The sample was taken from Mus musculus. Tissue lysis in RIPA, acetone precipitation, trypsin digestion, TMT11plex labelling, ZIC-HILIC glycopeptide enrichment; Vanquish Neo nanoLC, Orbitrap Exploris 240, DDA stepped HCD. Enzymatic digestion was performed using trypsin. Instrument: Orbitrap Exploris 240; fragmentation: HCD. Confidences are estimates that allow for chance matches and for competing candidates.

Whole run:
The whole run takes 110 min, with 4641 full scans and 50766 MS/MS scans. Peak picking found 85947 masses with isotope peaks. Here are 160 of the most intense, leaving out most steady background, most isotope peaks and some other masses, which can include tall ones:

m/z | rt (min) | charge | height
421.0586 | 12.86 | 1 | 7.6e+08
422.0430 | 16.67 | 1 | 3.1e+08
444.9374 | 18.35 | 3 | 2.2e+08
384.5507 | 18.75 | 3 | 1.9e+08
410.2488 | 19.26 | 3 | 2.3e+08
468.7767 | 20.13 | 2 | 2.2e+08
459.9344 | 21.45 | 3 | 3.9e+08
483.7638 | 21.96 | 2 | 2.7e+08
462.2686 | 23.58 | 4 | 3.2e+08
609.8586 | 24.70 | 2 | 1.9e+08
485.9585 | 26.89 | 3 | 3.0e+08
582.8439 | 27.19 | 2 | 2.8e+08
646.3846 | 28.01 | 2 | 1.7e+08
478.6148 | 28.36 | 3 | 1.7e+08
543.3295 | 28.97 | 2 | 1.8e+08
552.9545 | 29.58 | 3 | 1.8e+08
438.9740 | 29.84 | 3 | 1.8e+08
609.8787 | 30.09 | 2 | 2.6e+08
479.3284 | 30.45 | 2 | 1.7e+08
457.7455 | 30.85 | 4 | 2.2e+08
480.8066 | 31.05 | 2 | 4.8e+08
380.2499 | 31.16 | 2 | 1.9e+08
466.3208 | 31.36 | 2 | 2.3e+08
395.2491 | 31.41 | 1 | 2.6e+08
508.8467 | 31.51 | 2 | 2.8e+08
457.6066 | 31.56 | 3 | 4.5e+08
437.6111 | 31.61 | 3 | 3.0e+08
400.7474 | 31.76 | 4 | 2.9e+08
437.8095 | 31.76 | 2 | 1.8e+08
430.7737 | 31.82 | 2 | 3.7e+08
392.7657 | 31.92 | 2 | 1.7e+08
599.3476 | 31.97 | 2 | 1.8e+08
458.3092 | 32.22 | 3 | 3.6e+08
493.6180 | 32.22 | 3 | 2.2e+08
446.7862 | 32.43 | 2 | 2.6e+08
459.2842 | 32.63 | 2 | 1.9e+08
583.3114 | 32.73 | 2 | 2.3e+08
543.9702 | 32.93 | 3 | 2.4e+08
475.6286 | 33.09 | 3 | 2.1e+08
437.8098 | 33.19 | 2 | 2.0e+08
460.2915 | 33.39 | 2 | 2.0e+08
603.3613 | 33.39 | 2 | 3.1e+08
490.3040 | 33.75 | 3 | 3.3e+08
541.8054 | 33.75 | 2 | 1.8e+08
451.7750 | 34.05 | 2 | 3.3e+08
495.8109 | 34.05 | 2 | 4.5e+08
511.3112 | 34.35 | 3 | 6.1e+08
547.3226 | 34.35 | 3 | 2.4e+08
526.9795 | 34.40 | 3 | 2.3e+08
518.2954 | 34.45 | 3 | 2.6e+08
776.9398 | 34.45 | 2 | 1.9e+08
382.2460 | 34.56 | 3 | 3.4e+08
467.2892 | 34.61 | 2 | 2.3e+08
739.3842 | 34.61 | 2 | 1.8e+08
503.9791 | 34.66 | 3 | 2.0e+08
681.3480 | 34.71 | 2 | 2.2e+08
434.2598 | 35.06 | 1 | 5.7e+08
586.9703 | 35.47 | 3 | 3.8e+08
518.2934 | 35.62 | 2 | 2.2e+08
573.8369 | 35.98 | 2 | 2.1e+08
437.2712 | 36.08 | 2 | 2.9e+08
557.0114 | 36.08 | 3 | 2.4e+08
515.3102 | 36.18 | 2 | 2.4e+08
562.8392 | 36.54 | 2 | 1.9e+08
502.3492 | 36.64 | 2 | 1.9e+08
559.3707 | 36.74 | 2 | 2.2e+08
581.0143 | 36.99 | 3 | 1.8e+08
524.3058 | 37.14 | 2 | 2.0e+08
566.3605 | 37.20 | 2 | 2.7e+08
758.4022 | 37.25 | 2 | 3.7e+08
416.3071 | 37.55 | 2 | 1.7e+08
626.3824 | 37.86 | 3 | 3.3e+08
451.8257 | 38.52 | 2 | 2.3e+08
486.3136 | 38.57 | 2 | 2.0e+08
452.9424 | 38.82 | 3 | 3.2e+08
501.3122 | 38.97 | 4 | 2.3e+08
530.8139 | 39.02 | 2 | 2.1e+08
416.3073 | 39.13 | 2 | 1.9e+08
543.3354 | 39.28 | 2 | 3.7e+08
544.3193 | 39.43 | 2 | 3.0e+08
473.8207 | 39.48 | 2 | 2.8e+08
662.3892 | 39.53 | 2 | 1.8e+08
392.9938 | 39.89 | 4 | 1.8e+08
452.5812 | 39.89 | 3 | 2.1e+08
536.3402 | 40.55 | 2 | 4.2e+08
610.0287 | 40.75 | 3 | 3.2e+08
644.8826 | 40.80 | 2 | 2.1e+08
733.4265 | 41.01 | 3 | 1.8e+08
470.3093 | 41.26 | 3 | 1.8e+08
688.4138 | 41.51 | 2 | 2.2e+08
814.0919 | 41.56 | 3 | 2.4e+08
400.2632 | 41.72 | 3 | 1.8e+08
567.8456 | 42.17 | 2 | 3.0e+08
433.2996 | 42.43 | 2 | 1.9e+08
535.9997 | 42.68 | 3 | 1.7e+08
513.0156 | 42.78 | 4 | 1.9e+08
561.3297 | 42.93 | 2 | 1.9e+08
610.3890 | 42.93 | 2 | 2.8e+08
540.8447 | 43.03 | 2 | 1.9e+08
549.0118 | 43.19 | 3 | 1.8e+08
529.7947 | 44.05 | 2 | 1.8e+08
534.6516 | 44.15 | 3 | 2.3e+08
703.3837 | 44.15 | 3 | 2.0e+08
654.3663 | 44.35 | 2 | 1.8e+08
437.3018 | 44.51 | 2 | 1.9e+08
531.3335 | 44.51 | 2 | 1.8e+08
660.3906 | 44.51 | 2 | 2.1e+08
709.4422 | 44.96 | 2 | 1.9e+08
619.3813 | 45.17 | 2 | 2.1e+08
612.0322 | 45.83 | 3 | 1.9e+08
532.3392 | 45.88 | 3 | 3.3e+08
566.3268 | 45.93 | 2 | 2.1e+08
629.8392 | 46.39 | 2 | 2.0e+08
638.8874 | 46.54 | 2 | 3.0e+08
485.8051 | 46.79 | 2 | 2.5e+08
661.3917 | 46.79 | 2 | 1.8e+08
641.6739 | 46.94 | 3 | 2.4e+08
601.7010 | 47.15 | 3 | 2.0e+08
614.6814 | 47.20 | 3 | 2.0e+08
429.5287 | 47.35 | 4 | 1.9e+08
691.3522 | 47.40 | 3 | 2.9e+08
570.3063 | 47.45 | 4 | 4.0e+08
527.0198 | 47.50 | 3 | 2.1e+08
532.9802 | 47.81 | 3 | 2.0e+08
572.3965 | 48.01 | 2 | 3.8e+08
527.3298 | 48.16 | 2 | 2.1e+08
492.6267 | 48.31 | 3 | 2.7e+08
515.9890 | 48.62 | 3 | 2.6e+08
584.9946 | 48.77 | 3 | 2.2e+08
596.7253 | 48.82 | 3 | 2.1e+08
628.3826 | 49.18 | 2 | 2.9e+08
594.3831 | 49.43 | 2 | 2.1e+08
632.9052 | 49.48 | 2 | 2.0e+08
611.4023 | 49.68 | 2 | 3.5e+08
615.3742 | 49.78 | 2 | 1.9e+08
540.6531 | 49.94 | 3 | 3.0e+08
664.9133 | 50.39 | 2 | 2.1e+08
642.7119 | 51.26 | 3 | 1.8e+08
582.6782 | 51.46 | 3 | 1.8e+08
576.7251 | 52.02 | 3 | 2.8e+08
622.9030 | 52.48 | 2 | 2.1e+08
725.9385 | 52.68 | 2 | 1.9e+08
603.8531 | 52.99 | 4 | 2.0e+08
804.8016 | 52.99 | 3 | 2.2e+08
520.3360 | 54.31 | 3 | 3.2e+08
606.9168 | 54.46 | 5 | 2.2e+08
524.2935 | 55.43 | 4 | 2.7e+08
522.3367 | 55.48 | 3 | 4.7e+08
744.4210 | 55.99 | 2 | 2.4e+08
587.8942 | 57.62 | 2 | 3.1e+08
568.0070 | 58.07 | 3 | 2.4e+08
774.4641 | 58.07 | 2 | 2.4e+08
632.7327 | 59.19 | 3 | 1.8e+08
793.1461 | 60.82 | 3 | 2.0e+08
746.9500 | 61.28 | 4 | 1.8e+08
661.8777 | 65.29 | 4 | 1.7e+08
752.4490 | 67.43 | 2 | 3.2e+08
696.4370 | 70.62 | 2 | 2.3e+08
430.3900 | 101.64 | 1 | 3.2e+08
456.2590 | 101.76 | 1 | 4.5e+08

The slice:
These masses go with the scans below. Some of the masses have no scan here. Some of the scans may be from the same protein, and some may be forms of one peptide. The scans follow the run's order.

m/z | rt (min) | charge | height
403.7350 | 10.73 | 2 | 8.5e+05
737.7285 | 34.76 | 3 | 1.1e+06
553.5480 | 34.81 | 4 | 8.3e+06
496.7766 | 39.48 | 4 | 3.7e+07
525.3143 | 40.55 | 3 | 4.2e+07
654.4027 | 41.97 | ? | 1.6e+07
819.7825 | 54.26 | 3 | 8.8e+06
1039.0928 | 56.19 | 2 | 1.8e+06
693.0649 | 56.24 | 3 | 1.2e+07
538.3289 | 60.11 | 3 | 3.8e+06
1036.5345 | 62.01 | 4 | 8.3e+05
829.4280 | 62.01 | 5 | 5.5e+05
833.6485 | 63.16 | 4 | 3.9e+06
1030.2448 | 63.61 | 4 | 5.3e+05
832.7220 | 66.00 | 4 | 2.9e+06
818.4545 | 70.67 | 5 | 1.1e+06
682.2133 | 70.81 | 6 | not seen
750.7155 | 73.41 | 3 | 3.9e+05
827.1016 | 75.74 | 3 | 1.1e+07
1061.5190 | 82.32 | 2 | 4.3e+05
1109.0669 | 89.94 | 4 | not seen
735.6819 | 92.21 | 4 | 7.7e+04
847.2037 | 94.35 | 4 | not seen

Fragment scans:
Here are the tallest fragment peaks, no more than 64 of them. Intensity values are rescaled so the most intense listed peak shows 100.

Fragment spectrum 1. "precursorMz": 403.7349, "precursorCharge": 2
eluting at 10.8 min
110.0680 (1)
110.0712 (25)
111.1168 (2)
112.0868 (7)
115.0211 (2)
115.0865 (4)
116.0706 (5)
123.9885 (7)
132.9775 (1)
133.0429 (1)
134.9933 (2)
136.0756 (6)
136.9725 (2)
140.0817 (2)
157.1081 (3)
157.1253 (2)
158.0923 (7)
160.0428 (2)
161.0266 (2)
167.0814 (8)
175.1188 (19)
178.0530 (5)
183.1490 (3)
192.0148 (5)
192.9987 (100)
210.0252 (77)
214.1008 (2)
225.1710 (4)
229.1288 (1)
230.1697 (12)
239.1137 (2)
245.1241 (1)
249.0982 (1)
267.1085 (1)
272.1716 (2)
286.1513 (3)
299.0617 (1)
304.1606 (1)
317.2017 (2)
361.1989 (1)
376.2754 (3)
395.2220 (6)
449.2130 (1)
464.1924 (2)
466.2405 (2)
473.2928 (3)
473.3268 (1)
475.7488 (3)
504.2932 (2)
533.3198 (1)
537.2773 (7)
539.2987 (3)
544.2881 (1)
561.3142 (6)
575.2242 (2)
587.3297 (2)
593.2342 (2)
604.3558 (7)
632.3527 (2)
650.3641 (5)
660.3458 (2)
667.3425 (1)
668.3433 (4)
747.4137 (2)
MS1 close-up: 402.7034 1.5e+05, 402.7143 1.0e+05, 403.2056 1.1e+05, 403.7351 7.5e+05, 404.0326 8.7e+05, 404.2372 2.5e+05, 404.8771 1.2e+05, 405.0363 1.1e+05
Peaks accounted for: immonium R-NH3 at 112.0868, immonium Y at 136.0756, y1-H2O at 157.1081, y1-NH3 at 158.0923, y1 at 175.1188, y2-NH3 at 229.1288, y3-NH3 at 286.1513, precursor-NH3^2+ at 395.2220, y4-NH3 at 449.2130, y4 at 466.2405, b4 at 504.2932, a5 at 533.3198, y5 at 537.2773, b5-NH3 at 544.2881, b5 at 561.3142, a6 at 604.3558, b6 at 632.3527, y6 at 650.3641
Proposed peptides:
1. RIAYGAR	0.99

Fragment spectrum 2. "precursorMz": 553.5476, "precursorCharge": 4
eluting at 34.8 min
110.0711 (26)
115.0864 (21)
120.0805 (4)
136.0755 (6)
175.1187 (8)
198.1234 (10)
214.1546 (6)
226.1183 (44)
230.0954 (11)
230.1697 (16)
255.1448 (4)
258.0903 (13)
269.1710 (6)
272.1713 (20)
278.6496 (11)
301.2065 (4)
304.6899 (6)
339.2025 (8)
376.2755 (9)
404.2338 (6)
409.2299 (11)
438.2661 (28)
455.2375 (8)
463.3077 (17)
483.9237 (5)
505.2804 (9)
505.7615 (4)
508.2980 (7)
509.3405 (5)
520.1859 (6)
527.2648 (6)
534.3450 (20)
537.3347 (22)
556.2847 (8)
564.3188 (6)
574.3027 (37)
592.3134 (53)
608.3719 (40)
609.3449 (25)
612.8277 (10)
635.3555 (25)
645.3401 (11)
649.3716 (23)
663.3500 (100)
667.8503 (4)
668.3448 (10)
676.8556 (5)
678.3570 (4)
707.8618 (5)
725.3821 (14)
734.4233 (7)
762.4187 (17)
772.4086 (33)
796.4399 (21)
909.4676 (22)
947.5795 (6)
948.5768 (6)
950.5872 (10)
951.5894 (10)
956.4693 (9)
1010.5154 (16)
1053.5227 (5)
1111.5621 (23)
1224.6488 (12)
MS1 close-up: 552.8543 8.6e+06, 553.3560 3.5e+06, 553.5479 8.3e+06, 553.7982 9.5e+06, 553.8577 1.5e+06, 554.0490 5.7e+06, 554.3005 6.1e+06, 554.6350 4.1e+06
Peaks accounted for: immonium H at 110.0711, immonium Y at 136.0755, y1 at 175.1187, internal PQ-CO at 198.1234, internal PQ at 226.1183, whole tag at 230.1697, y2-NH3 at 255.1448, y2 at 272.1713, internal PQI at 339.2025, b2 at 404.2338, y3 at 409.2299, y7^2+ at 455.2375, y12^3+ at 483.9237, b3 at 505.2804, y8^2+ at 505.7615, y4 at 508.2980, y9^2+ at 556.2847, a4 at 564.3188, b4-H2O at 574.3027, b4 at 592.3134, y5 at 609.3449, y10^2+ at 612.8277, a5 at 635.3555, b5-H2O at 645.3401, b5 at 663.3500, y11-H2O^2+ at 667.8503, y11-NH3^2+ at 668.3448, y11^2+ at 676.8556, internal PQITTH at 678.3570, y12^2+ at 725.3821, a6 at 734.4233, b6 at 762.4187, y6 at 772.4086, y7 at 909.4676, y8 at 1010.5154, y9 at 1111.5621, y10 at 1224.6488
Proposed peptides:
1. (+229.16)-SSTSAVPQITTHYTVHPR	0.99

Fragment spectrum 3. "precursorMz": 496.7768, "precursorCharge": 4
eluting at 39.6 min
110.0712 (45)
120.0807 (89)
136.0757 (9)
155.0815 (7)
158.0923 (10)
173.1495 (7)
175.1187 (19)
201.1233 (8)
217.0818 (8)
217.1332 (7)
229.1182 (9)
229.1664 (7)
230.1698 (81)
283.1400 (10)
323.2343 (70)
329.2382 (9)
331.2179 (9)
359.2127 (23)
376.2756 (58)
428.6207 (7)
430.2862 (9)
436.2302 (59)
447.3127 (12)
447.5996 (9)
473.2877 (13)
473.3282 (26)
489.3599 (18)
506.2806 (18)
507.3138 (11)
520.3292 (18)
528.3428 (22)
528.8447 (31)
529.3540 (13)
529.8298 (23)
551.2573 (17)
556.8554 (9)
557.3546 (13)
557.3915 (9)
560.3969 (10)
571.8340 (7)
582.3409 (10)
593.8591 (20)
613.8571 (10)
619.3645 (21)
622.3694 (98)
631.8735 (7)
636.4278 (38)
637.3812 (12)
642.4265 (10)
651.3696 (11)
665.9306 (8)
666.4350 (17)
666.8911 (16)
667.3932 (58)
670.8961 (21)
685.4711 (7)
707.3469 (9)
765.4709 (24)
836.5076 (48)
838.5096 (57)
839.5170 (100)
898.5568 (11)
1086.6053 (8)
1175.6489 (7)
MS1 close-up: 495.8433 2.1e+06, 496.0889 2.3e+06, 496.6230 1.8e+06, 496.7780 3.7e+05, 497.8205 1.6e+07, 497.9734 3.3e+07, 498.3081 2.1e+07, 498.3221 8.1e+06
Peaks accounted for: immonium H at 110.0712, immonium F at 120.0807, whole tag at 230.1698, b1 at 329.2382, y1 at 376.2756, b2 at 430.2862, y2 at 447.3127, b3 at 529.3540, y3 at 560.3969
Proposed peptides:
1. (+229.16)-VTVFAEGC(+57.02)HGHLAK(+229.16)	0.90

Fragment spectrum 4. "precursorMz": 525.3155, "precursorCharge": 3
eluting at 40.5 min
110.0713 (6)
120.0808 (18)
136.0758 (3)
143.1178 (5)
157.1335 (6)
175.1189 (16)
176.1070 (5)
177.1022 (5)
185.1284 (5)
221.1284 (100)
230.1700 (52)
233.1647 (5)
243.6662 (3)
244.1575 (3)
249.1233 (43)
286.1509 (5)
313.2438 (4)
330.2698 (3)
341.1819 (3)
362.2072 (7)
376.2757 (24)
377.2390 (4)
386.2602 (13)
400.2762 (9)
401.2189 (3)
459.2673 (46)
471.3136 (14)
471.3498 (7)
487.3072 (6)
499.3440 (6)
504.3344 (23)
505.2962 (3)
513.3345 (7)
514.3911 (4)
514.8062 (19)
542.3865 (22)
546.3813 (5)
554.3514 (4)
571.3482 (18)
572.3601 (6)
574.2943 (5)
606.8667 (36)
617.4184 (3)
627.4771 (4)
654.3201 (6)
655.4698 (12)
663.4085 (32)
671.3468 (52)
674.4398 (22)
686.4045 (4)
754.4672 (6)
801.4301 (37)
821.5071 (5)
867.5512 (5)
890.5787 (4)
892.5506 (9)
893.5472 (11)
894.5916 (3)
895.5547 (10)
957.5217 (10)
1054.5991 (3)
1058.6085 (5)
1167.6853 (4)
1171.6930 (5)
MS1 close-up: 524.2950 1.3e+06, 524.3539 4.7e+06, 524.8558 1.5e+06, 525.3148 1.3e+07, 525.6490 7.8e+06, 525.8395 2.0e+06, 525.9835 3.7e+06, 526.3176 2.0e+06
Peaks accounted for: whole tag at 230.1700, y2-NH3^2+ at 244.1575, y1 at 376.2757, b2 at 400.2762, b3 at 471.3136, y2-NH3 at 487.3072, y2 at 504.3344, b4-H2O at 554.3514, b4 at 572.3601, y3 at 617.4184, y4 at 674.4398, b5 at 686.4045, b6 at 801.4301, b8 at 957.5217
Proposed peptides:
1. (+229.16)-GIATNDVGIQK(+229.16)	0.99

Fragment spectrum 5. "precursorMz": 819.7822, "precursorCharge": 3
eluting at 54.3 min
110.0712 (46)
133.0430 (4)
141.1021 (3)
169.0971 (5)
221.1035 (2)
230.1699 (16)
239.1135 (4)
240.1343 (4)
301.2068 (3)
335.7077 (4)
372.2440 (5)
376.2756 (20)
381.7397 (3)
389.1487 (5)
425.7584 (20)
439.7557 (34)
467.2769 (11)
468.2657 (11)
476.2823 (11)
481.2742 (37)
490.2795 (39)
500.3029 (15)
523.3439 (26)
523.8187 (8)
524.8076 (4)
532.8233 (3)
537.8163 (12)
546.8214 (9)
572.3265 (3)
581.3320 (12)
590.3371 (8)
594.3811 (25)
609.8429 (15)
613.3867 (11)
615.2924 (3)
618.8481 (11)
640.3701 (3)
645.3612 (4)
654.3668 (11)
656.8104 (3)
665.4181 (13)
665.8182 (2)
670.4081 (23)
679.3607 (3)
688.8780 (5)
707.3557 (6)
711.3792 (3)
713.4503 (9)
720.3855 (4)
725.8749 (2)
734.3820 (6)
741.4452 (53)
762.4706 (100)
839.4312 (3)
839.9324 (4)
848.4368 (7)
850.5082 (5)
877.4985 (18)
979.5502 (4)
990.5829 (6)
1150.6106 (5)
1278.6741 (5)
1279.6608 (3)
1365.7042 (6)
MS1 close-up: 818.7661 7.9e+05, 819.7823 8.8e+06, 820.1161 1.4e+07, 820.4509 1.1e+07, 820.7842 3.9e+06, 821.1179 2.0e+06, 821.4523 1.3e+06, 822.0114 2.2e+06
Peaks accounted for: immonium H at 110.0712, immonium C(cam) at 133.0430, internal PA-CO at 141.1021, internal PA at 169.0971, internal HT-H2O at 221.1035, whole tag at 230.1699, internal HT at 239.1135, internal PAA at 240.1343, b1 at 301.2068, b2 at 372.2440, y1 at 376.2756, y5^2+ at 381.7397, internal C(+57.02)LD at 389.1487, b7^2+ at 439.7557, b8-H2O^2+ at 481.2742, b8^2+ at 490.2795, b3 at 500.3029, y2 at 523.3439, b9-H2O^2+ at 537.8163, b9^2+ at 546.8214, b10-H2O^2+ at 581.3320, b10^2+ at 590.3371, y3 at 594.3811, b11-H2O^2+ at 609.8429, b4 at 613.3867, b11^2+ at 618.8481, b12-H2O^2+ at 645.3612, b12^2+ at 654.3668, y4 at 665.4181, b5 at 670.4081, a6 at 713.4503, b13-NH3^2+ at 725.8749, b13^2+ at 734.3820, b6 at 741.4452, y5 at 762.4706, b15-H2O^2+ at 839.4312, b15-H2O^2+ isotope at 839.9324, b15^2+ at 848.4368, y6 at 877.4985, b8 at 979.5502, y7 at 990.5829, y8 at 1150.6106, y10 at 1278.6741, y11 at 1365.7042
Proposed peptides:
1. (+229.16)-AAQIGAHTLSGAC(+57.02)LDPAAFK(+229.16)	0.99

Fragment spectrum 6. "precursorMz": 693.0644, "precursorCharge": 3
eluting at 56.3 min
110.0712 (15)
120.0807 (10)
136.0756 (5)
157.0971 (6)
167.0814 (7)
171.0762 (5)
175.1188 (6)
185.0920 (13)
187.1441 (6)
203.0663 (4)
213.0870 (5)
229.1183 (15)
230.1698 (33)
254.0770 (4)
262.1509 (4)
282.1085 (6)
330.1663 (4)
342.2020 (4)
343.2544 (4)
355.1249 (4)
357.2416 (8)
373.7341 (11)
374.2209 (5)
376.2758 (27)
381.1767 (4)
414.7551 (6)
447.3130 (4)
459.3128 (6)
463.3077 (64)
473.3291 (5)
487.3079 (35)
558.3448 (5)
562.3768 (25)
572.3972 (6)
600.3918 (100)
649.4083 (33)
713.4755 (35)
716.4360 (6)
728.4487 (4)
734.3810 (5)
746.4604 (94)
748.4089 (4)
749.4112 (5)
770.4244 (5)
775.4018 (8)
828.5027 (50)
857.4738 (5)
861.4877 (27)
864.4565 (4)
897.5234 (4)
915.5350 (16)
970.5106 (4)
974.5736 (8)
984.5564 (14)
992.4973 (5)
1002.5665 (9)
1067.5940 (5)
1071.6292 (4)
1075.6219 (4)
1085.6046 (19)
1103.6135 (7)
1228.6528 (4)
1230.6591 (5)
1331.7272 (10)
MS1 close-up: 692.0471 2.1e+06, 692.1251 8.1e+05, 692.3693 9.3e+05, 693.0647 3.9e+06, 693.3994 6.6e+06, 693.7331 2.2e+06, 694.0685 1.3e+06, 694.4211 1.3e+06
Peaks accounted for: internal PS-CO at 157.0971, internal PS-H2O at 167.0814, internal PS at 185.0920, internal DS at 203.0663, internal DP at 213.0870, internal ID at 229.1183, whole tag at 230.1698, internal TID at 330.1663, internal LID at 342.2020, y5^2+ at 373.7341, b2 at 374.2209, y1 at 376.2758, a3 at 459.3128, y2 at 463.3077, b3 at 487.3079, y3 at 562.3768, a4 at 572.3972, b4 at 600.3918, y4 at 649.4083, b5 at 713.4755, y5-H2O at 728.4487, y5 at 746.4604, b6 at 828.5027, y6 at 861.4877, b7-H2O at 897.5234, b7 at 915.5350, y7 at 974.5736, b8-H2O at 984.5564, b8 at 1002.5665, y8 at 1075.6219, b9-H2O at 1085.6046, b9 at 1103.6135, b11 at 1331.7272
Proposed peptides:
1. (+229.16)-GSLLIDSSTIDPSVSK(+229.16)	0.99

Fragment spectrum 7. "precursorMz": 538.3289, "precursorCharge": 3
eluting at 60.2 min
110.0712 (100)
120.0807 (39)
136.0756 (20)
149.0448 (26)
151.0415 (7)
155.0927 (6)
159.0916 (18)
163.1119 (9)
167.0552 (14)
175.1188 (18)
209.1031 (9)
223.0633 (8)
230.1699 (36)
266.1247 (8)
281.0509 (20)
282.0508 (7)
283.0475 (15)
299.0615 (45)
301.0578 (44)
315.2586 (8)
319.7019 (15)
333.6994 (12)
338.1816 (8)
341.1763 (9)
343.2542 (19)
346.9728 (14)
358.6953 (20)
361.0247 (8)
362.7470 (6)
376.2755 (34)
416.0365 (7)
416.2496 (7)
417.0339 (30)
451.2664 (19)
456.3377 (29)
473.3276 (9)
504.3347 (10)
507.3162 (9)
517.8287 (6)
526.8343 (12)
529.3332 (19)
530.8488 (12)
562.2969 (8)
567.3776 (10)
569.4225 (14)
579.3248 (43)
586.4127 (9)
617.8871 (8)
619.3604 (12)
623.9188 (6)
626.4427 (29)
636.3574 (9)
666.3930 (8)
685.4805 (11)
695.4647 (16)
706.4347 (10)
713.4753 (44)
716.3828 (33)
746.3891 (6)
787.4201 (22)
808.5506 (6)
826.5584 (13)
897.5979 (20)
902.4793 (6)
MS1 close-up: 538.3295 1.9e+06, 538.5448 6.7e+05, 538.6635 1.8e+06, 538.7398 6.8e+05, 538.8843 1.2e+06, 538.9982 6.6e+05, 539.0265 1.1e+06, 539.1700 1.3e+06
Peaks accounted for: immonium H at 110.0712, immonium Y at 136.0756, y1 at 175.1188, internal AH at 209.1031, whole tag at 230.1699, internal HQ at 266.1247, a1 at 315.2586, y2 at 338.1816, b1 at 343.2542, y5^2+ at 358.6953, y3 at 451.2664, b2 at 456.3377, b8^2+ at 517.8287, y4-NH3 at 562.2969, b3 at 569.4225, y4 at 579.3248, b4 at 626.4427, a5 at 685.4805, b5-H2O at 695.4647, b5 at 713.4753, y5 at 716.3828, y6 at 787.4201, b6-H2O at 808.5506, b6 at 826.5584, b7 at 897.5979
Proposed peptides:
1. (+229.16)-ILLGSLAHQIYR	0.99

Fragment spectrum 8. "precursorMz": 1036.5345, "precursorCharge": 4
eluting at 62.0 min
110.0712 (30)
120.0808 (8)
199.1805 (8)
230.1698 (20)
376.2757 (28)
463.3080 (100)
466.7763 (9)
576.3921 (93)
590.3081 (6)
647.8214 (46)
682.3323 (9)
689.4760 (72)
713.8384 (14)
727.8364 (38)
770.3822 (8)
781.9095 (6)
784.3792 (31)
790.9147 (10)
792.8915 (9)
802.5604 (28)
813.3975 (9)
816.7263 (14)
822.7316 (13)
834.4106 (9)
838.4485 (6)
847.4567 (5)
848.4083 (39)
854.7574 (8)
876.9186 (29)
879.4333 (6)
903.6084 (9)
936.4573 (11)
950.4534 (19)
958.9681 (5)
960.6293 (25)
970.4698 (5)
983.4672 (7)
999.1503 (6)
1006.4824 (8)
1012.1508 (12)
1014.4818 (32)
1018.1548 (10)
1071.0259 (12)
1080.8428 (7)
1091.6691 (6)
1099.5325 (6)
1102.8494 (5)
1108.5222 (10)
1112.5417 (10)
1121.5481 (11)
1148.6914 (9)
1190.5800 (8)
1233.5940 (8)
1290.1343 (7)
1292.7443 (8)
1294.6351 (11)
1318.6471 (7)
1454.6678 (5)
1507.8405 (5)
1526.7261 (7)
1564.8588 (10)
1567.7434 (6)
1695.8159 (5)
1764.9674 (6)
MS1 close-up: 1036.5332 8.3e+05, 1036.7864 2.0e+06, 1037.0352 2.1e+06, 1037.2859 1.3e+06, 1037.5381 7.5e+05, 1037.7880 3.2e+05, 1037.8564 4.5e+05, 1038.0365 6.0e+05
Peaks accounted for: immonium H at 110.0712, immonium F at 120.0808, whole tag at 230.1698, y1 at 376.2757, y2 at 463.3080, b4^2+ at 466.7763, y3 at 576.3921, b6^2+ at 590.3081, b7^2+ at 647.8214, y4 at 689.4760, b8^2+ at 727.8364, b9^2+ at 784.3792, y5 at 802.5604, b17^3+ at 822.7316, b10^2+ at 848.4083, b11^2+ at 876.9186, b19^3+ at 879.4333, y6 at 903.6084, b12^2+ at 950.4534, y7 at 960.6293, b24^3+ at 999.1503, b13^2+ at 1014.4818, b25^3+ at 1018.1548, b14^2+ at 1071.0259, b27^3+ at 1080.8428, y8 at 1091.6691, b15-H2O^2+ at 1112.5417, b15^2+ at 1121.5481, y9 at 1148.6914, b17^2+ at 1233.5940, b18^2+ at 1290.1343, y11 at 1292.7443, b7 at 1294.6351, b19^2+ at 1318.6471, b8 at 1454.6678, y14 at 1507.8405, b25^2+ at 1526.7261, y15 at 1564.8588, b9 at 1567.7434, b10 at 1695.8159, y17 at 1764.9674
Proposed peptides:
1. (+229.16)-K(+229.16)ESESC(+57.02)DC(+57.02)LQGFQLTHSLGGGTGSGMGTLLISK(+229.16)	0.99

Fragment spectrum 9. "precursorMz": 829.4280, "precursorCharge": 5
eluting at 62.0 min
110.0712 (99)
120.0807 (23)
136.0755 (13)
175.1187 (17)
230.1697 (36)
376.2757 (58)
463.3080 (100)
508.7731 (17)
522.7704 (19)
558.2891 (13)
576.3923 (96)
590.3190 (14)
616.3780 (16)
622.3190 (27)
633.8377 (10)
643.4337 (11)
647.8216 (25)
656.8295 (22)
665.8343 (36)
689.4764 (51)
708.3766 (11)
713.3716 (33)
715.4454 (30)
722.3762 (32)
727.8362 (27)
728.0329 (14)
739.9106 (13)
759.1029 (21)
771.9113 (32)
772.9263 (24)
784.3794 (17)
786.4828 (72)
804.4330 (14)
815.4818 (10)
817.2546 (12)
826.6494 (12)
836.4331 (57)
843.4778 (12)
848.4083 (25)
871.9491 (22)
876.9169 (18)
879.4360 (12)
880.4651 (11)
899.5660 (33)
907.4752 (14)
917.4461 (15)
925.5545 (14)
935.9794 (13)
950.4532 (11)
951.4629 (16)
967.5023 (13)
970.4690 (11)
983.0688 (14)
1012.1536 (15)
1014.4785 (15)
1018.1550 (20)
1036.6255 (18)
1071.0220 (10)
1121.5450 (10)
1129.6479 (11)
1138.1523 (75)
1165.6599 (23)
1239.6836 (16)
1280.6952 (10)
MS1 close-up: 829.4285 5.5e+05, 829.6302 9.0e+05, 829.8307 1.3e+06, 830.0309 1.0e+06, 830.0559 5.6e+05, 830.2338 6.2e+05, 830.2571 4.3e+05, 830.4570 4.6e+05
The same neutral mass as scan 8, in a different charge state and at about the same time. Recurring here: scan 8's b14^2+, b15^2+, b19^3+, b25^3+, y1, y2, y3 and y4.
Peaks accounted for: immonium H at 110.0712, immonium F at 120.0807, whole tag at 230.1697, y1 at 376.2757, y2 at 463.3080, y3 at 576.3923, b7^2+ at 647.8216, y4 at 689.4764, b8^2+ at 727.8362, b9^2+ at 784.3794, b3-NH3 at 786.4828, b10^2+ at 848.4083, b11^2+ at 876.9169, b19^3+ at 879.4360, b21^3+ at 917.4461, b12^2+ at 950.4532, b13^2+ at 1014.4785, b25^3+ at 1018.1550, b14^2+ at 1071.0220, b15^2+ at 1121.5450
Proposed peptides:
1. (+229.16)-K(+229.16)ESESC(+57.02)DC(+57.02)LQGFQLTHSLGGGTGSGMGTLLISK(+229.16)	0.99

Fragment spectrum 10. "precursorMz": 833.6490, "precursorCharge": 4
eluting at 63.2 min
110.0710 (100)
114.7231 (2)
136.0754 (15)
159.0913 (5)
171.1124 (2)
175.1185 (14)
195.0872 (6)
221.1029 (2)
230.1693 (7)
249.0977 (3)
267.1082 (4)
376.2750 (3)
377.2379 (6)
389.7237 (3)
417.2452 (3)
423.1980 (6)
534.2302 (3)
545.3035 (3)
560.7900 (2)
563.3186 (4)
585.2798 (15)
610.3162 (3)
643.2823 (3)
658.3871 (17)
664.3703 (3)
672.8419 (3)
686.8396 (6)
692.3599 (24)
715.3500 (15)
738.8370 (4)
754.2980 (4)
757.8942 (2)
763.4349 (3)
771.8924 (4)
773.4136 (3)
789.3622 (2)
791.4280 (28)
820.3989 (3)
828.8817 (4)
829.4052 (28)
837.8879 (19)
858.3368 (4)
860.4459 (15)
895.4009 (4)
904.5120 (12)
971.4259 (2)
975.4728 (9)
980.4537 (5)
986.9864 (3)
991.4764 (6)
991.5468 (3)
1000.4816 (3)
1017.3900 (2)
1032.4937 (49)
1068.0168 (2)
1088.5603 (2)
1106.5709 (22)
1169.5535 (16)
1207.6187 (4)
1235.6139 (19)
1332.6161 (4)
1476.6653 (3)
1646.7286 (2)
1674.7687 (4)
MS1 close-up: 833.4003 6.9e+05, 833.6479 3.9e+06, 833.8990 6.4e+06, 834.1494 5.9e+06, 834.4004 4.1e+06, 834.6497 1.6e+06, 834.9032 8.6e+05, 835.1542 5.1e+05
Peaks accounted for: immonium H at 110.0710, immonium Y at 136.0754, immonium W at 159.0913, internal GI at 171.1124, y1 at 175.1185, internal HG at 195.0872, whole tag at 230.1693, internal EH-H2O at 249.0977, internal EH at 267.1082, b1 at 377.2379, y3 at 417.2452, internal HGID at 423.1980, y4 at 545.3035, b2 at 563.3186, y10^2+ at 585.2798, internal PTGSYH at 643.2823, y5 at 658.3871, a3 at 664.3703, b9^2+ at 686.8396, b3 at 692.3599, b10^2+ at 715.3500, y13^2+ at 738.8370, a4 at 763.4349, b11^2+ at 771.8924, y6 at 773.4136, y14^2+ at 789.3622, b4 at 791.4280, b12-H2O^2+ at 820.3989, y15-H2O^2+ at 828.8817, b12^2+ at 829.4052, y15^2+ at 837.8879, y7 at 860.4459, y16^2+ at 895.4009, b5 at 904.5120, y8 at 975.4728, y18^2+ at 980.4537, b16-H2O^2+ at 991.4764, b6 at 991.5468, b16^2+ at 1000.4816, y9 at 1032.4937, b7-H2O at 1088.5603, b7 at 1106.5709, y10 at 1169.5535, a8 at 1207.6187, b8 at 1235.6139, y11 at 1332.6161, y13 at 1476.6653, y15 at 1674.7687
Proposed peptides:
1. (+229.16)-FWEVISDEHGIDPTGSYHGDSDLQLER	0.99

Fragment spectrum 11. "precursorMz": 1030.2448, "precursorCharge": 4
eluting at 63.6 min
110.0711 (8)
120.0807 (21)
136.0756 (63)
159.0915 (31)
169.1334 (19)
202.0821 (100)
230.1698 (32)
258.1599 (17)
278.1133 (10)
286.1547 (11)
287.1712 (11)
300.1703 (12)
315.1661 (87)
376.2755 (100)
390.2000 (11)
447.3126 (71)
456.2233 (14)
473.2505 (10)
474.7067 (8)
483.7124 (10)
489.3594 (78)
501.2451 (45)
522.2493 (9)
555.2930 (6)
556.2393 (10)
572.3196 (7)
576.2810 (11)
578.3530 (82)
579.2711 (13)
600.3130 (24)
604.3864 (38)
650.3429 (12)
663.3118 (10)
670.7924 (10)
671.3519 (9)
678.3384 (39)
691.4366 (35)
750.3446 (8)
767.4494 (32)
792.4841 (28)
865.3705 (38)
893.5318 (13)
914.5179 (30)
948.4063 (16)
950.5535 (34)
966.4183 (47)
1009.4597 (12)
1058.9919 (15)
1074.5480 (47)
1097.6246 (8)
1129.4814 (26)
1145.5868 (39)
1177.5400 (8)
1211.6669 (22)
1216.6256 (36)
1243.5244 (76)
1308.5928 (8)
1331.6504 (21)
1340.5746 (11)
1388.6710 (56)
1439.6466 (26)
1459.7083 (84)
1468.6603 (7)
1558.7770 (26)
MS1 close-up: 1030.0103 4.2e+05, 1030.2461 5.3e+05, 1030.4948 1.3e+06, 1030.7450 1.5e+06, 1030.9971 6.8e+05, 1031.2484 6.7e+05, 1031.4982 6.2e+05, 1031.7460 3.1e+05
Peaks accounted for: immonium H at 110.0711, immonium F at 120.0807, immonium Y at 136.0756, immonium W at 159.0915, internal SN at 202.0821, whole tag at 230.1698, internal YN at 278.1133, y1 at 376.2755, b1 at 390.2000, y2 at 447.3126, internal PGVMH at 522.2493, b2 at 576.2810, y3 at 578.3530, internal PGVMHG at 579.2711, b3 at 663.3118, y4 at 691.4366, b4 at 750.3446, y5 at 792.4841, b5 at 865.3705, y6 at 893.5318, b6-H2O at 948.4063, y7 at 950.5535, b6 at 966.4183, b16^2+ at 1009.4597, b17^2+ at 1058.9919, y8 at 1097.6246, b7 at 1129.4814, y10 at 1211.6669, b8 at 1243.5244, b22^2+ at 1308.5928, y24-NH3^2+ at 1331.6504, b9 at 1340.5746, b10 at 1439.6466
Proposed peptides:
1. (+229.16)-C(+57.02)WSSDTYNPVPGVMHGVPSSNNYQGGFGTTLMAK(+229.16)	0.99

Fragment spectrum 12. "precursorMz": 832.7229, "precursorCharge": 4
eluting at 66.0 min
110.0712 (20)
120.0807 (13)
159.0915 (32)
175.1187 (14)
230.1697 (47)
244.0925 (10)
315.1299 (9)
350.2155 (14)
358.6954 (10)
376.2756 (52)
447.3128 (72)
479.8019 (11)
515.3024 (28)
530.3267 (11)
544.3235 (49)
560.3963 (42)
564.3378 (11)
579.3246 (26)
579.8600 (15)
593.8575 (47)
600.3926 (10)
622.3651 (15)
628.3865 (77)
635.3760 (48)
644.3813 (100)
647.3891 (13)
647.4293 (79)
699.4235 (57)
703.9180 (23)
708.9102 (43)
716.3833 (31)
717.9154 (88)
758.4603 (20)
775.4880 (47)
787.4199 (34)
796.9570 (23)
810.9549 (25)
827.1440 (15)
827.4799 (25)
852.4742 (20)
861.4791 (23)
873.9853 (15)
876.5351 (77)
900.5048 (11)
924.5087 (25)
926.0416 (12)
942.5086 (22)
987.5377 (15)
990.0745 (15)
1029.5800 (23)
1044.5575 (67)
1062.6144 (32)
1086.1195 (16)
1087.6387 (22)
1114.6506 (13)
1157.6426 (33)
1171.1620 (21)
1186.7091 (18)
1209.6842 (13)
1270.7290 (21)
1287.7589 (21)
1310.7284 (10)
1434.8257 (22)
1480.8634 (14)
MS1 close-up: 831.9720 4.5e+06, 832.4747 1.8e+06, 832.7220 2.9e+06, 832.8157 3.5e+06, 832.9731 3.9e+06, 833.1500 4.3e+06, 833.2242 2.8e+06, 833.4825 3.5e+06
Compared with scan 7, the neutral mass is about 1714.90 Da heavier. Shared peaks include scan 7's y1, y4, y5, y5^2+ and y6.
Peaks accounted for: immonium H at 110.0712, y1 at 175.1187, whole tag at 230.1697, internal AQD at 315.1299, y5^2+ at 358.6954, b3 at 515.3024, y4 at 579.3246, a4 at 600.3926, b4 at 628.3865, internal TSTK(+229.16) at 647.3891, b5 at 699.4235, y5 at 716.3833, y6 at 787.4199, b6 at 827.4799, b13^2+ at 873.9853, y7 at 900.5048, b14^2+ at 924.5087, b7 at 942.5086, y8 at 987.5377, b16^2+ at 1029.5800, y9 at 1044.5575, b17^2+ at 1086.1195, y18^2+ at 1114.6506, y10 at 1157.6426, b19^2+ at 1171.1620, y11 at 1270.7290, y13 at 1480.8634
Proposed peptides:
1. (+229.16)-DLGLAQDSATSTK(+229.16)TPILLGSLAHQIYR	0.99
Probably co-isolated: (+229.16)-LK(+229.16)EEEVTFWTQSLAK(+229.16) [z=3] - y1 at 376.2756, y2 at 447.3128, y3 at 560.3963, y4 at 647.4293, y5 at 775.4880, y6 at 876.5351, y7 at 1062.6144, b5 at 1087.6387, b6 at 1186.7091, y8 at 1209.6842, b7 at 1287.7589, y9 at 1310.7284, b8 at 1434.8257

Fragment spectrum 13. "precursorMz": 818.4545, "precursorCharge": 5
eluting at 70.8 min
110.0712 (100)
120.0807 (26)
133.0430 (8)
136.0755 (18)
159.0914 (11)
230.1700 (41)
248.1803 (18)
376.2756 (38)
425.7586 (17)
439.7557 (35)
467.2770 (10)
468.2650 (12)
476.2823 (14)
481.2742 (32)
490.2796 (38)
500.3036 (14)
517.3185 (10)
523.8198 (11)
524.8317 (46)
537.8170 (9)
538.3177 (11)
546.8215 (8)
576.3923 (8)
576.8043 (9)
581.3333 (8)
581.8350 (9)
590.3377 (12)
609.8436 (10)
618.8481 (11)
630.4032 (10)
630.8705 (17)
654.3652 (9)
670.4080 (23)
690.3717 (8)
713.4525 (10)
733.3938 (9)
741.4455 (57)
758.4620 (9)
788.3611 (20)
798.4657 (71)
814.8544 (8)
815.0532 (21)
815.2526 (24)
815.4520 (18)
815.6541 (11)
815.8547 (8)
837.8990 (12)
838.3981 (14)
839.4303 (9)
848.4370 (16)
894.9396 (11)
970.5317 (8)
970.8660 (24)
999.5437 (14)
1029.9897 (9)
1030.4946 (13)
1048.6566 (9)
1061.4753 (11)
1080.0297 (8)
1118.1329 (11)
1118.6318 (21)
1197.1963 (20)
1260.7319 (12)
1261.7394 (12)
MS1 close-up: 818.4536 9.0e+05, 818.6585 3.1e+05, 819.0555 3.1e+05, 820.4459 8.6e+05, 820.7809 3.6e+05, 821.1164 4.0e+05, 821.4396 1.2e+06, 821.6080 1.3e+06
Relative to scan 5, this peptide measures about 1630.91 Da heavier. The peaks in common include scan 5's b7^2+, b8^2+, b9^2+, b10^2+, b11^2+, b12^2+, b15^2+ and y1. Moved by the same mass, divided by the ion's charge: scan 5's y5^2+ to 1197.1963 (y14^2+ here).
Peaks accounted for: immonium H at 110.0712, immonium F at 120.0807, immonium C(cam) at 133.0430, immonium W at 159.0914, whole tag at 230.1700, y1 at 376.2756, b7^2+ at 439.7557, b8-H2O^2+ at 481.2742, b8^2+ at 490.2796, b3 at 500.3036, y4^2+ at 524.8317, b9-H2O^2+ at 537.8170, b9-H2O^2+ isotope at 538.3177, b9^2+ at 546.8215, b10-H2O^2+ at 581.3333, b10-H2O^2+ isotope at 581.8350, b10^2+ at 590.3377, b11-H2O^2+ at 609.8436, b11^2+ at 618.8481, y6^2+ at 630.8705, b12^2+ at 654.3652, b5 at 670.4080, a6 at 713.4525, b6 at 741.4455, y14^3+ at 798.4657, precursor-H2O^5+ at 814.8544, precursor-NH3^5+ at 815.0532, precursor-NH3^5+ isotope at 815.2526, precursor-NH3^5+ 2nd isotope at 815.4520, precursor-NH3^5+ 3rd isotope at 815.6541, b15-H2O^2+ at 839.4303, b15^2+ at 848.4370, y19^3+ at 970.5317, y19^3+ isotope at 970.8660, y20^3+ at 999.5437, y4 at 1048.6566, y14^2+ at 1197.1963, y6 at 1260.7319, y6 isotope at 1261.7394
Proposed peptides:
1. (+229.16)-AAQIGAHTLSGAC(+57.02)LDPAAFK(+229.16)ELFPDWK(+229.16)EK(+229.16)	0.90

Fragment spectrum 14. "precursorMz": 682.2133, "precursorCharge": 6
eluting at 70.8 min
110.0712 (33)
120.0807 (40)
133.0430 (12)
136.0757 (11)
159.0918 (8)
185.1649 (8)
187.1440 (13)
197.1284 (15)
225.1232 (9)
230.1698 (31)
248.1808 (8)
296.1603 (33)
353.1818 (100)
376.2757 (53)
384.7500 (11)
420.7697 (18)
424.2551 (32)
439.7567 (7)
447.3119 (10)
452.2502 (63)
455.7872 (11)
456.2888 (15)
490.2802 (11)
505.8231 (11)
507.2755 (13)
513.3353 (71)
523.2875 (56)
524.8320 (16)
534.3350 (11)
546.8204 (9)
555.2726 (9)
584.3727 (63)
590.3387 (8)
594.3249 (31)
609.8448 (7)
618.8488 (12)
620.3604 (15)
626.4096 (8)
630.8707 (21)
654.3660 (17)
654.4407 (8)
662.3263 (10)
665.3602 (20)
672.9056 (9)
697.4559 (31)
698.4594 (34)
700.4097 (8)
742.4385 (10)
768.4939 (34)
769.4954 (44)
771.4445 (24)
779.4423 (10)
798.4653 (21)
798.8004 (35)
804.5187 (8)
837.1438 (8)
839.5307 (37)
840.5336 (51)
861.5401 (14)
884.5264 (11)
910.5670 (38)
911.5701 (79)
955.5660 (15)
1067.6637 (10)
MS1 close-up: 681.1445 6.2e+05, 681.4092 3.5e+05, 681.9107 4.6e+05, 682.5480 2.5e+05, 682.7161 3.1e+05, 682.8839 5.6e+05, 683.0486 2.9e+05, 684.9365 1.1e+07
Same neutral mass as scan 13, in a different charge state and at about the same time. The peaks in common include scan 13's b9^2+, b10^2+, b11^2+, b12^2+, y1, y4^2+, y6^2+ and y14^3+.
Peaks accounted for: immonium H at 110.0712, immonium F at 120.0807, immonium C(cam) at 133.0430, immonium W at 159.0918, whole tag at 230.1698, y1 at 376.2757, b7^2+ at 439.7567, b8^2+ at 490.2802, y4^2+ at 524.8320, b9^2+ at 546.8204, b10^2+ at 590.3387, b11-H2O^2+ at 609.8448, b11^2+ at 618.8488, y6^2+ at 630.8707, b12^2+ at 654.3660, y12^3+ at 742.4385, y14^3+ at 798.4653, y14^3+ isotope at 798.8004
Proposed peptides:
1. (+229.16)-AAQIGAHTLSGAC(+57.02)LDPAAFK(+229.16)ELFPDWK(+229.16)EK(+229.16)	0.90
Probably co-isolated: (+229.16)-VEIEAIAVQGPFIK(+229.16)A [z=3] - y2 at 447.3119, b4 at 700.4097, b5 at 771.4445, y5 at 804.5187, y6 at 861.5401, b6 at 884.5264, b7 at 955.5660

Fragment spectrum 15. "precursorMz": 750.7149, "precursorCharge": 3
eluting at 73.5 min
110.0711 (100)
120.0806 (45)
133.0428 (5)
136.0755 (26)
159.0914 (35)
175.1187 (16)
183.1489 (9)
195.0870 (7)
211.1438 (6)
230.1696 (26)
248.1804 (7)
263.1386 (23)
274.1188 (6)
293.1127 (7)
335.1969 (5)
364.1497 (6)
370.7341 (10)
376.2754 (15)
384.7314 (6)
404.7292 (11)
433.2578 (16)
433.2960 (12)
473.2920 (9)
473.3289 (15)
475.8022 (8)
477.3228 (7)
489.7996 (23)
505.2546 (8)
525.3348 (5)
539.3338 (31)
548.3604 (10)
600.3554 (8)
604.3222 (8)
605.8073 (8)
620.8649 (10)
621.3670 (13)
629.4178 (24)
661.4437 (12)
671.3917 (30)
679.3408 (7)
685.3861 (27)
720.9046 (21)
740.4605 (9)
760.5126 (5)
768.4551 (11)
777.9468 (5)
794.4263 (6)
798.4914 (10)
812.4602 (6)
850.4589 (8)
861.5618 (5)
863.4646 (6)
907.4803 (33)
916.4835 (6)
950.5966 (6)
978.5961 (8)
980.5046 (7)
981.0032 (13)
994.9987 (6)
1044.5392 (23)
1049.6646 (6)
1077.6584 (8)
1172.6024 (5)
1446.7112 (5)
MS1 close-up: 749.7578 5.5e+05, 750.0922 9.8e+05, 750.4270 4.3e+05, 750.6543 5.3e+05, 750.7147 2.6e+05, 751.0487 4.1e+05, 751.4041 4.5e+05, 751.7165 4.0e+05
Peaks accounted for: immonium F at 120.0806, immonium Y at 136.0755, whole tag at 230.1696, y2 at 263.1386, b2 at 473.2920, b5 at 794.4263
Proposed peptides:
1. K(+229.16)DFSSVFQYLREEEPF	0.25
2. (+229.16)-KDFSSVFQYLREEEPF	0.05
Localization is not certain.

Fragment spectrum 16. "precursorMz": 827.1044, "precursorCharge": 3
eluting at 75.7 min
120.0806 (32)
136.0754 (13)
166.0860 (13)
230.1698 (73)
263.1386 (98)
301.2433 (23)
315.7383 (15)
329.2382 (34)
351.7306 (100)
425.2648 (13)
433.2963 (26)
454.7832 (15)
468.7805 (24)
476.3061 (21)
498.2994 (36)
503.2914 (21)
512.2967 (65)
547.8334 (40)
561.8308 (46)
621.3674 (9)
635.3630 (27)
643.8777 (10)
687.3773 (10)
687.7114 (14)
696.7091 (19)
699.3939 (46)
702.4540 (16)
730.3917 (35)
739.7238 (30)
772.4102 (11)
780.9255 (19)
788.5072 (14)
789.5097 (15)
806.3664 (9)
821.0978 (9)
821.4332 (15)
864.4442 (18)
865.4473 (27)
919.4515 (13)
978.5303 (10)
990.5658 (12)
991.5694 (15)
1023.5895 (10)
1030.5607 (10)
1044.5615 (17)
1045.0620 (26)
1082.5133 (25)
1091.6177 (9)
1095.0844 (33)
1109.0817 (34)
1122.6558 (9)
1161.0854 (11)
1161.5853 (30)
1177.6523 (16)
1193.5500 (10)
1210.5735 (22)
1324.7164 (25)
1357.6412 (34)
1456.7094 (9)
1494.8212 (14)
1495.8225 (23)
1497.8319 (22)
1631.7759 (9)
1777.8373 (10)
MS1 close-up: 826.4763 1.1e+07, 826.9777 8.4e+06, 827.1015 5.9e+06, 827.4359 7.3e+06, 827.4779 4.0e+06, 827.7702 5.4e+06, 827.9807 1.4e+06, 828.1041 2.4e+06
Peaks accounted for: immonium F at 120.0806, immonium Y at 136.0754, y1 at 166.0860, whole tag at 230.1698, y2 at 263.1386, b2^2+ at 351.7306, b3^2+ at 425.2648, b4^2+ at 468.7805, b5-H2O^2+ at 503.2914, b5^2+ at 512.2967, b6^2+ at 561.8308, b7^2+ at 635.3630, b8^2+ at 699.3939, b2 at 702.4540, b9-NH3^2+ at 772.4102, b9^2+ at 780.9255, y6 at 806.3664, precursor-H2O^3+ at 821.0978, precursor-H2O^3+ isotope at 821.4332, y7 at 919.4515, b5 at 1023.5895, b13^2+ at 1044.5615, b13^2+ isotope at 1045.0620, y8 at 1082.5133, b14^2+ at 1109.0817, b6 at 1122.6558, y9-NH3 at 1193.5500, y9 at 1210.5735, y10 at 1357.6412, y11 at 1456.7094, y14 at 1777.8373
Proposed peptides:
1. (+229.16)-K(+229.16)DFSSVFQYLREEEPF	0.99

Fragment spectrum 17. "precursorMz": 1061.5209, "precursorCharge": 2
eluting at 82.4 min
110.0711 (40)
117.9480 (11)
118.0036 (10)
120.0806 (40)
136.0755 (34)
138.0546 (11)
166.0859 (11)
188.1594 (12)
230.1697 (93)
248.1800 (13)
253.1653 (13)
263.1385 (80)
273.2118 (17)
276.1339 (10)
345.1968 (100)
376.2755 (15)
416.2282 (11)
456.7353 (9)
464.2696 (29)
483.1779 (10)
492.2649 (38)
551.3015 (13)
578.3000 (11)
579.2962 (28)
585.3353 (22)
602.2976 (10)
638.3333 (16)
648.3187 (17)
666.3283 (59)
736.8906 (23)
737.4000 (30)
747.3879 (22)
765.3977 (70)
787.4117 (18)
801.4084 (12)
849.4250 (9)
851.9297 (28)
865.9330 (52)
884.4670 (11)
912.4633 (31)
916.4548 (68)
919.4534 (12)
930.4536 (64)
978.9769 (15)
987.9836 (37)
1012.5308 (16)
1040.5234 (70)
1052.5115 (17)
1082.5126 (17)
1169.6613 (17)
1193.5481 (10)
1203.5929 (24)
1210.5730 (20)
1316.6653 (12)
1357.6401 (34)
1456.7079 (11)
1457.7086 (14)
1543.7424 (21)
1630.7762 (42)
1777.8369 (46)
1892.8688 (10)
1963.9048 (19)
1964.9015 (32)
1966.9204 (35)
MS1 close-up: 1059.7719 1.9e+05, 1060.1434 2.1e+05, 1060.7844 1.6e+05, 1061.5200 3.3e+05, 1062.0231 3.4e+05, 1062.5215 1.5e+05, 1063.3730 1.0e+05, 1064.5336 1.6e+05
Compared with scan 16, the neutral mass is about 357.26 Da lighter. The peaks in common include scan 16's y1, y2, y7, y8, y9, y10, y11 and y14. Shifted by that mass, divided by the ion's charge: that scan's b2 to 345.1968 (b1 here), b5 to 666.3283 (b4 here), b6 to 765.3977 (b5 here), b13^2+ to 865.9330 (b12^2+ here), b14^2+ to 930.4536 (b13^2+ here).
Peaks accounted for: immonium F at 120.0806, immonium Y at 136.0755, y1 at 166.0859, whole tag at 230.1697, y2 at 263.1385, internal FQ at 276.1339, b1 at 345.1968, a2 at 464.2696, b2 at 492.2649, a3 at 551.3015, b3 at 579.2962, a4 at 638.3333, b4-H2O at 648.3187, b4 at 666.3283, b10^2+ at 736.8906, a5 at 737.4000, b5-H2O at 747.3879, b5 at 765.3977, b11^2+ at 801.4084, b12^2+ at 865.9330, a6 at 884.4670, b6 at 912.4633, y7 at 919.4534, b13^2+ at 930.4536, b14^2+ at 978.9769, a7 at 1012.5308, b7 at 1040.5234, precursor-H2O^2+ at 1052.5115, y8 at 1082.5126, y9-NH3 at 1193.5481, b8 at 1203.5929, y9 at 1210.5730, b9 at 1316.6653, y10 at 1357.6401, y11 at 1456.7079, y11 isotope at 1457.7086, y12 at 1543.7424, y13 at 1630.7762, y14 at 1777.8369
Proposed peptides:
1. (+229.16)-DFSSVFQYLREEEPF	0.99

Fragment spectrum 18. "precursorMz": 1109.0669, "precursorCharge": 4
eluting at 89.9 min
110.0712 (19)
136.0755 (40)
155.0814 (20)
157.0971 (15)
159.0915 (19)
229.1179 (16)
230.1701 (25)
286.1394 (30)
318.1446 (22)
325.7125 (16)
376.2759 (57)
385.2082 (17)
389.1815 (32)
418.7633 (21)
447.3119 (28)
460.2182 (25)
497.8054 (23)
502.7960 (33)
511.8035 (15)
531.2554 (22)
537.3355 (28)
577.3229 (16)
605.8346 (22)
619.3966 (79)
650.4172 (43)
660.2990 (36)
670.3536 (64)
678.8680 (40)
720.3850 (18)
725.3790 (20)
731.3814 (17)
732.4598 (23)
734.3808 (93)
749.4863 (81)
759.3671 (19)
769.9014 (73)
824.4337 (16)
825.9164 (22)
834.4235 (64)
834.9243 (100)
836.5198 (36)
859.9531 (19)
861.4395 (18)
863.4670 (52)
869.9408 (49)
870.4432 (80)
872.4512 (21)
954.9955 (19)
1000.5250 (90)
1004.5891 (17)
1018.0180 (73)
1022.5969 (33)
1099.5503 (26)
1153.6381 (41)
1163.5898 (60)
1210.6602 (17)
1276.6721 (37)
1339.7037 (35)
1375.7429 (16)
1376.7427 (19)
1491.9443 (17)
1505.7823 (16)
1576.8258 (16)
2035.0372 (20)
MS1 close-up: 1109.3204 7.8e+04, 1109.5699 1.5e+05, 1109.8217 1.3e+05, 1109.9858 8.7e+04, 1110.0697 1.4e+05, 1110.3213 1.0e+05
Peaks accounted for: immonium H at 110.0712, immonium Y at 136.0755, internal PG at 155.0814, internal GV at 157.0971, immonium W at 159.0915, internal VE at 229.1179, whole tag at 230.1701, internal GVE at 286.1394, internal YPG at 318.1446, b4^2+ at 325.7125, y1 at 376.2759, internal AEAL at 385.2082, internal PGYA at 389.1815, b6^2+ at 418.7633, internal PGYAA at 460.2182, b7-H2O^2+ at 502.7960, b7^2+ at 511.8035, internal PGYAAA at 531.2554, b3 at 537.3355, b8^2+ at 577.3229, b9^2+ at 605.8346, y4 at 619.3966, b4 at 650.4172, b10^2+ at 670.3536, b11-H2O^2+ at 725.3790, b11^2+ at 734.3808, b5 at 749.4863, b12^2+ at 769.9014, b13-NH3^2+ at 825.9164, b13^2+ at 834.4235, b13^2+ isotope at 834.9243, b6 at 836.5198, y22^3+ at 861.4395, y6 at 863.4670, b14^2+ at 869.9408, b14^2+ isotope at 870.4432, b16^2+ at 954.9955, y7 at 1000.5250, b7-H2O at 1004.5891, y17^2+ at 1018.0180, b7 at 1022.5969, y18^2+ at 1099.5503, b8 at 1153.6381, y8 at 1163.5898, b9 at 1210.6602, y9 at 1276.6721, b10 at 1339.7037, y10 at 1375.7429, y10 isotope at 1376.7427, y17 at 2035.0372
Proposed peptides:
1. (+229.16)-LGHLVSWMGEQAEALGVEVYPGYAAAEVLYHEDGSVK(+229.16)	0.99

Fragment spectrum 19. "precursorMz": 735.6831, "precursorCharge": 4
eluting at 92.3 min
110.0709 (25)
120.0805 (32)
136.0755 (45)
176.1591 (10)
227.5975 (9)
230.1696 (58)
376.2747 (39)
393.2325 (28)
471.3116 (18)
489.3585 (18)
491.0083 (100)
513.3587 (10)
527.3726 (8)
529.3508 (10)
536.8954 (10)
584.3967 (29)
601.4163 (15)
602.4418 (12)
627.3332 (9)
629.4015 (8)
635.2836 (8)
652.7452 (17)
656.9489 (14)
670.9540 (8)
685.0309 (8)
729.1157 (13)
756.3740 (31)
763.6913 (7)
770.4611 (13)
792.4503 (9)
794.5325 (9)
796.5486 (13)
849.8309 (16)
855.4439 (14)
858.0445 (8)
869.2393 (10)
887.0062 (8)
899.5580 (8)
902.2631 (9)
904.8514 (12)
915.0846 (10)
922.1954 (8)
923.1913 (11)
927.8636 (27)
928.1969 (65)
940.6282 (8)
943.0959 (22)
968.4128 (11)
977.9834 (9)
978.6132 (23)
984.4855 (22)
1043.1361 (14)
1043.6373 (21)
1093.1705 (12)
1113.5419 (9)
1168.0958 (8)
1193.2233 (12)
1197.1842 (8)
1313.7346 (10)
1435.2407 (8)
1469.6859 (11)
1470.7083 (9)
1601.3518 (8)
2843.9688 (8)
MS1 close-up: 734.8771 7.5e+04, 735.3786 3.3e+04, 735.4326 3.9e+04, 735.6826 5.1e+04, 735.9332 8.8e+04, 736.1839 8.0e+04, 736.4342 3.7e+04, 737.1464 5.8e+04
Peaks accounted for: immonium Y at 136.0755, whole tag at 230.1696, y1 at 376.2747, b1 at 393.2325, y8^3+ at 491.0083, y9^3+ at 529.3508, y5^2+ at 536.8954, y6^2+ at 601.4163, b3 at 627.3332, y13^3+ at 652.7452, y7-NH3^2+ at 670.9540, b4 at 756.3740, y18^3+ at 849.8309, b5 at 855.4439, y10^2+ at 858.0445, y12^2+ at 943.0959, y13^2+ at 978.6132, b6 at 984.4855, y14^2+ at 1043.1361, y14^2+ isotope at 1043.6373, b11 at 1469.6859
Proposed peptides:
1. (+229.16)-YYAEVEAGIEDLRELLLK(+229.16)K(+229.16)	0.98

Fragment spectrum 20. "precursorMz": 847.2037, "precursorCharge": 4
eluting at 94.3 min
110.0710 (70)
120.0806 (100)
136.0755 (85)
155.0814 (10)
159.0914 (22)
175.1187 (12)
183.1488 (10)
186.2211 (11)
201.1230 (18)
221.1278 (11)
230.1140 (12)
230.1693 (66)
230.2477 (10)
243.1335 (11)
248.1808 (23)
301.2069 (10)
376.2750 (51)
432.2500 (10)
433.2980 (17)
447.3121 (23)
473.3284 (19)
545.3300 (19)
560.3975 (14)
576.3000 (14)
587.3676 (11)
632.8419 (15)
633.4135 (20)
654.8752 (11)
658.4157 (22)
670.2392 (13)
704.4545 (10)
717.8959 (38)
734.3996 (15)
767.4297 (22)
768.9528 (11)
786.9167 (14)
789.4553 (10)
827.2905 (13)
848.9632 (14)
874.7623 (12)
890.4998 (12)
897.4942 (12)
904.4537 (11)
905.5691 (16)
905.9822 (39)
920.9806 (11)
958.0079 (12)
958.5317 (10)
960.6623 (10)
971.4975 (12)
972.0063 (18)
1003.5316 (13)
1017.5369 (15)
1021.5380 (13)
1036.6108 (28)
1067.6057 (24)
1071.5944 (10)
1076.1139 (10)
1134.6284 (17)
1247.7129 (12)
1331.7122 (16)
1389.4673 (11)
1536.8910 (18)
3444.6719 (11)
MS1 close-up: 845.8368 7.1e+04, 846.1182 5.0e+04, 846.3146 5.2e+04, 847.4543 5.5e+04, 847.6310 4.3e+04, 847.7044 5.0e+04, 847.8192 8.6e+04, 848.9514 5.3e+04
Peaks accounted for: immonium H at 110.0710, immonium F at 120.0806, immonium Y at 136.0755, immonium W at 159.0914, y1 at 175.1187, whole tag at 230.1693, b8^2+ at 576.3000, y4 at 587.3676, b9^2+ at 632.8419, b11^2+ at 717.8959, b12^2+ at 767.4297, b13^2+ at 848.9632, y6 at 897.4942, b15^2+ at 905.9822, b16^2+ at 971.4975, b16^2+ isotope at 972.0063, y8 at 1067.6057, y10 at 1331.7122
Proposed peptides:
1. (+229.16)-NIRPSC(+57.02)HGILGVYGGMIYTGIFYWILR	0.90

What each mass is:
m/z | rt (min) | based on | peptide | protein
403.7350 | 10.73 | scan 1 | RIAYGAR | Etfdh
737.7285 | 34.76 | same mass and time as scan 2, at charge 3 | (+229.16)-SSTSAVPQITTHYTVHPR | Etfdh
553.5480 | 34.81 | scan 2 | (+229.16)-SSTSAVPQITTHYTVHPR | Etfdh
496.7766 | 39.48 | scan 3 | (+229.16)-VTVFAEGC(+57.02)HGHLAK(+229.16) | Etfdh
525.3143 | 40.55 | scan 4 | (+229.16)-GIATNDVGIQK(+229.16) | Etfdh
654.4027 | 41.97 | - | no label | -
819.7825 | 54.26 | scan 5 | (+229.16)-AAQIGAHTLSGAC(+57.02)LDPAAFK(+229.16) | Etfdh
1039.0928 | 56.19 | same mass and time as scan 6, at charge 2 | (+229.16)-GSLLIDSSTIDPSVSK(+229.16) | Hibadh
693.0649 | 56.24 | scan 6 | (+229.16)-GSLLIDSSTIDPSVSK(+229.16) | Hibadh
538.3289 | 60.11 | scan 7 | (+229.16)-ILLGSLAHQIYR | Hibadh
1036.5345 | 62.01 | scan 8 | (+229.16)-K(+229.16)ESESC(+57.02)DC(+57.02)LQGFQLTHSLGGGTGSGMGTLLISK(+229.16) | Tubb2a (or a close relative)
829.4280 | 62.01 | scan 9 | (+229.16)-K(+229.16)ESESC(+57.02)DC(+57.02)LQGFQLTHSLGGGTGSGMGTLLISK(+229.16) | Tubb2a (or a close relative)
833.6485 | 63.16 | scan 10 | (+229.16)-FWEVISDEHGIDPTGSYHGDSDLQLER | Tubb2a (or a close relative)
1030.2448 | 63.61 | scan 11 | (+229.16)-C(+57.02)WSSDTYNPVPGVMHGVPSSNNYQGGFGTTLMAK(+229.16) | Hibadh
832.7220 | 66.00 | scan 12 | (+229.16)-DLGLAQDSATSTK(+229.16)TPILLGSLAHQIYR | Hibadh
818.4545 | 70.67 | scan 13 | (+229.16)-AAQIGAHTLSGAC(+57.02)LDPAAFK(+229.16)ELFPDWK(+229.16)EK(+229.16) | Etfdh
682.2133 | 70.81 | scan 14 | (+229.16)-AAQIGAHTLSGAC(+57.02)LDPAAFK(+229.16)ELFPDWK(+229.16)EK(+229.16) | Etfdh
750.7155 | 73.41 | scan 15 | K(+229.16)DFSSVFQYLREEEPF (only a guess) | Hibadh, if the peptide is right
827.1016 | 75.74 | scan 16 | (+229.16)-K(+229.16)DFSSVFQYLREEEPF | Hibadh
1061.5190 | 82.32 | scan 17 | (+229.16)-DFSSVFQYLREEEPF | Hibadh
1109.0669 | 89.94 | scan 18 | (+229.16)-LGHLVSWMGEQAEALGVEVYPGYAAAEVLYHEDGSVK(+229.16) | Etfdh
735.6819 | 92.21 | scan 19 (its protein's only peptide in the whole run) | (+229.16)-YYAEVEAGIEDLRELLLK(+229.16)K(+229.16) | Exoc2 (rests on one peptide)
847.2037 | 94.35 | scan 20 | (+229.16)-NIRPSC(+57.02)HGILGVYGGMIYTGIFYWILR | Etfdh

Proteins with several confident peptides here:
- Scans 1, 2, 3, 4, 5, 13, 14, 18 and 20: 8 peptides of Electron transfer flavoprotein-ubiquinone oxidoreductase, mitochondrial (Etfdh, Q921G7). These scans cover residues 33-50, 105-133, 175-222, 240-253, 357-363 and 452-478 of its 616 residues.
- Scans 6, 7, 11, 12, 16 and 17: 6 peptides of 3-hydroxyisobutyrate dehydrogenase, mitochondrial (Hibadh, Q99L13). These scans cover residues 125-140, 250-310 and 320-335 of its 335 residues. Scan 15 may belong here too.
- Scans 8, 9 and 10: 2 peptides of Tubulin beta-2A chain (Tubb2a, Q7TMM9). These scans cover residues 20-46 and 122-154 of its 445 residues. Each could also come from a close relative.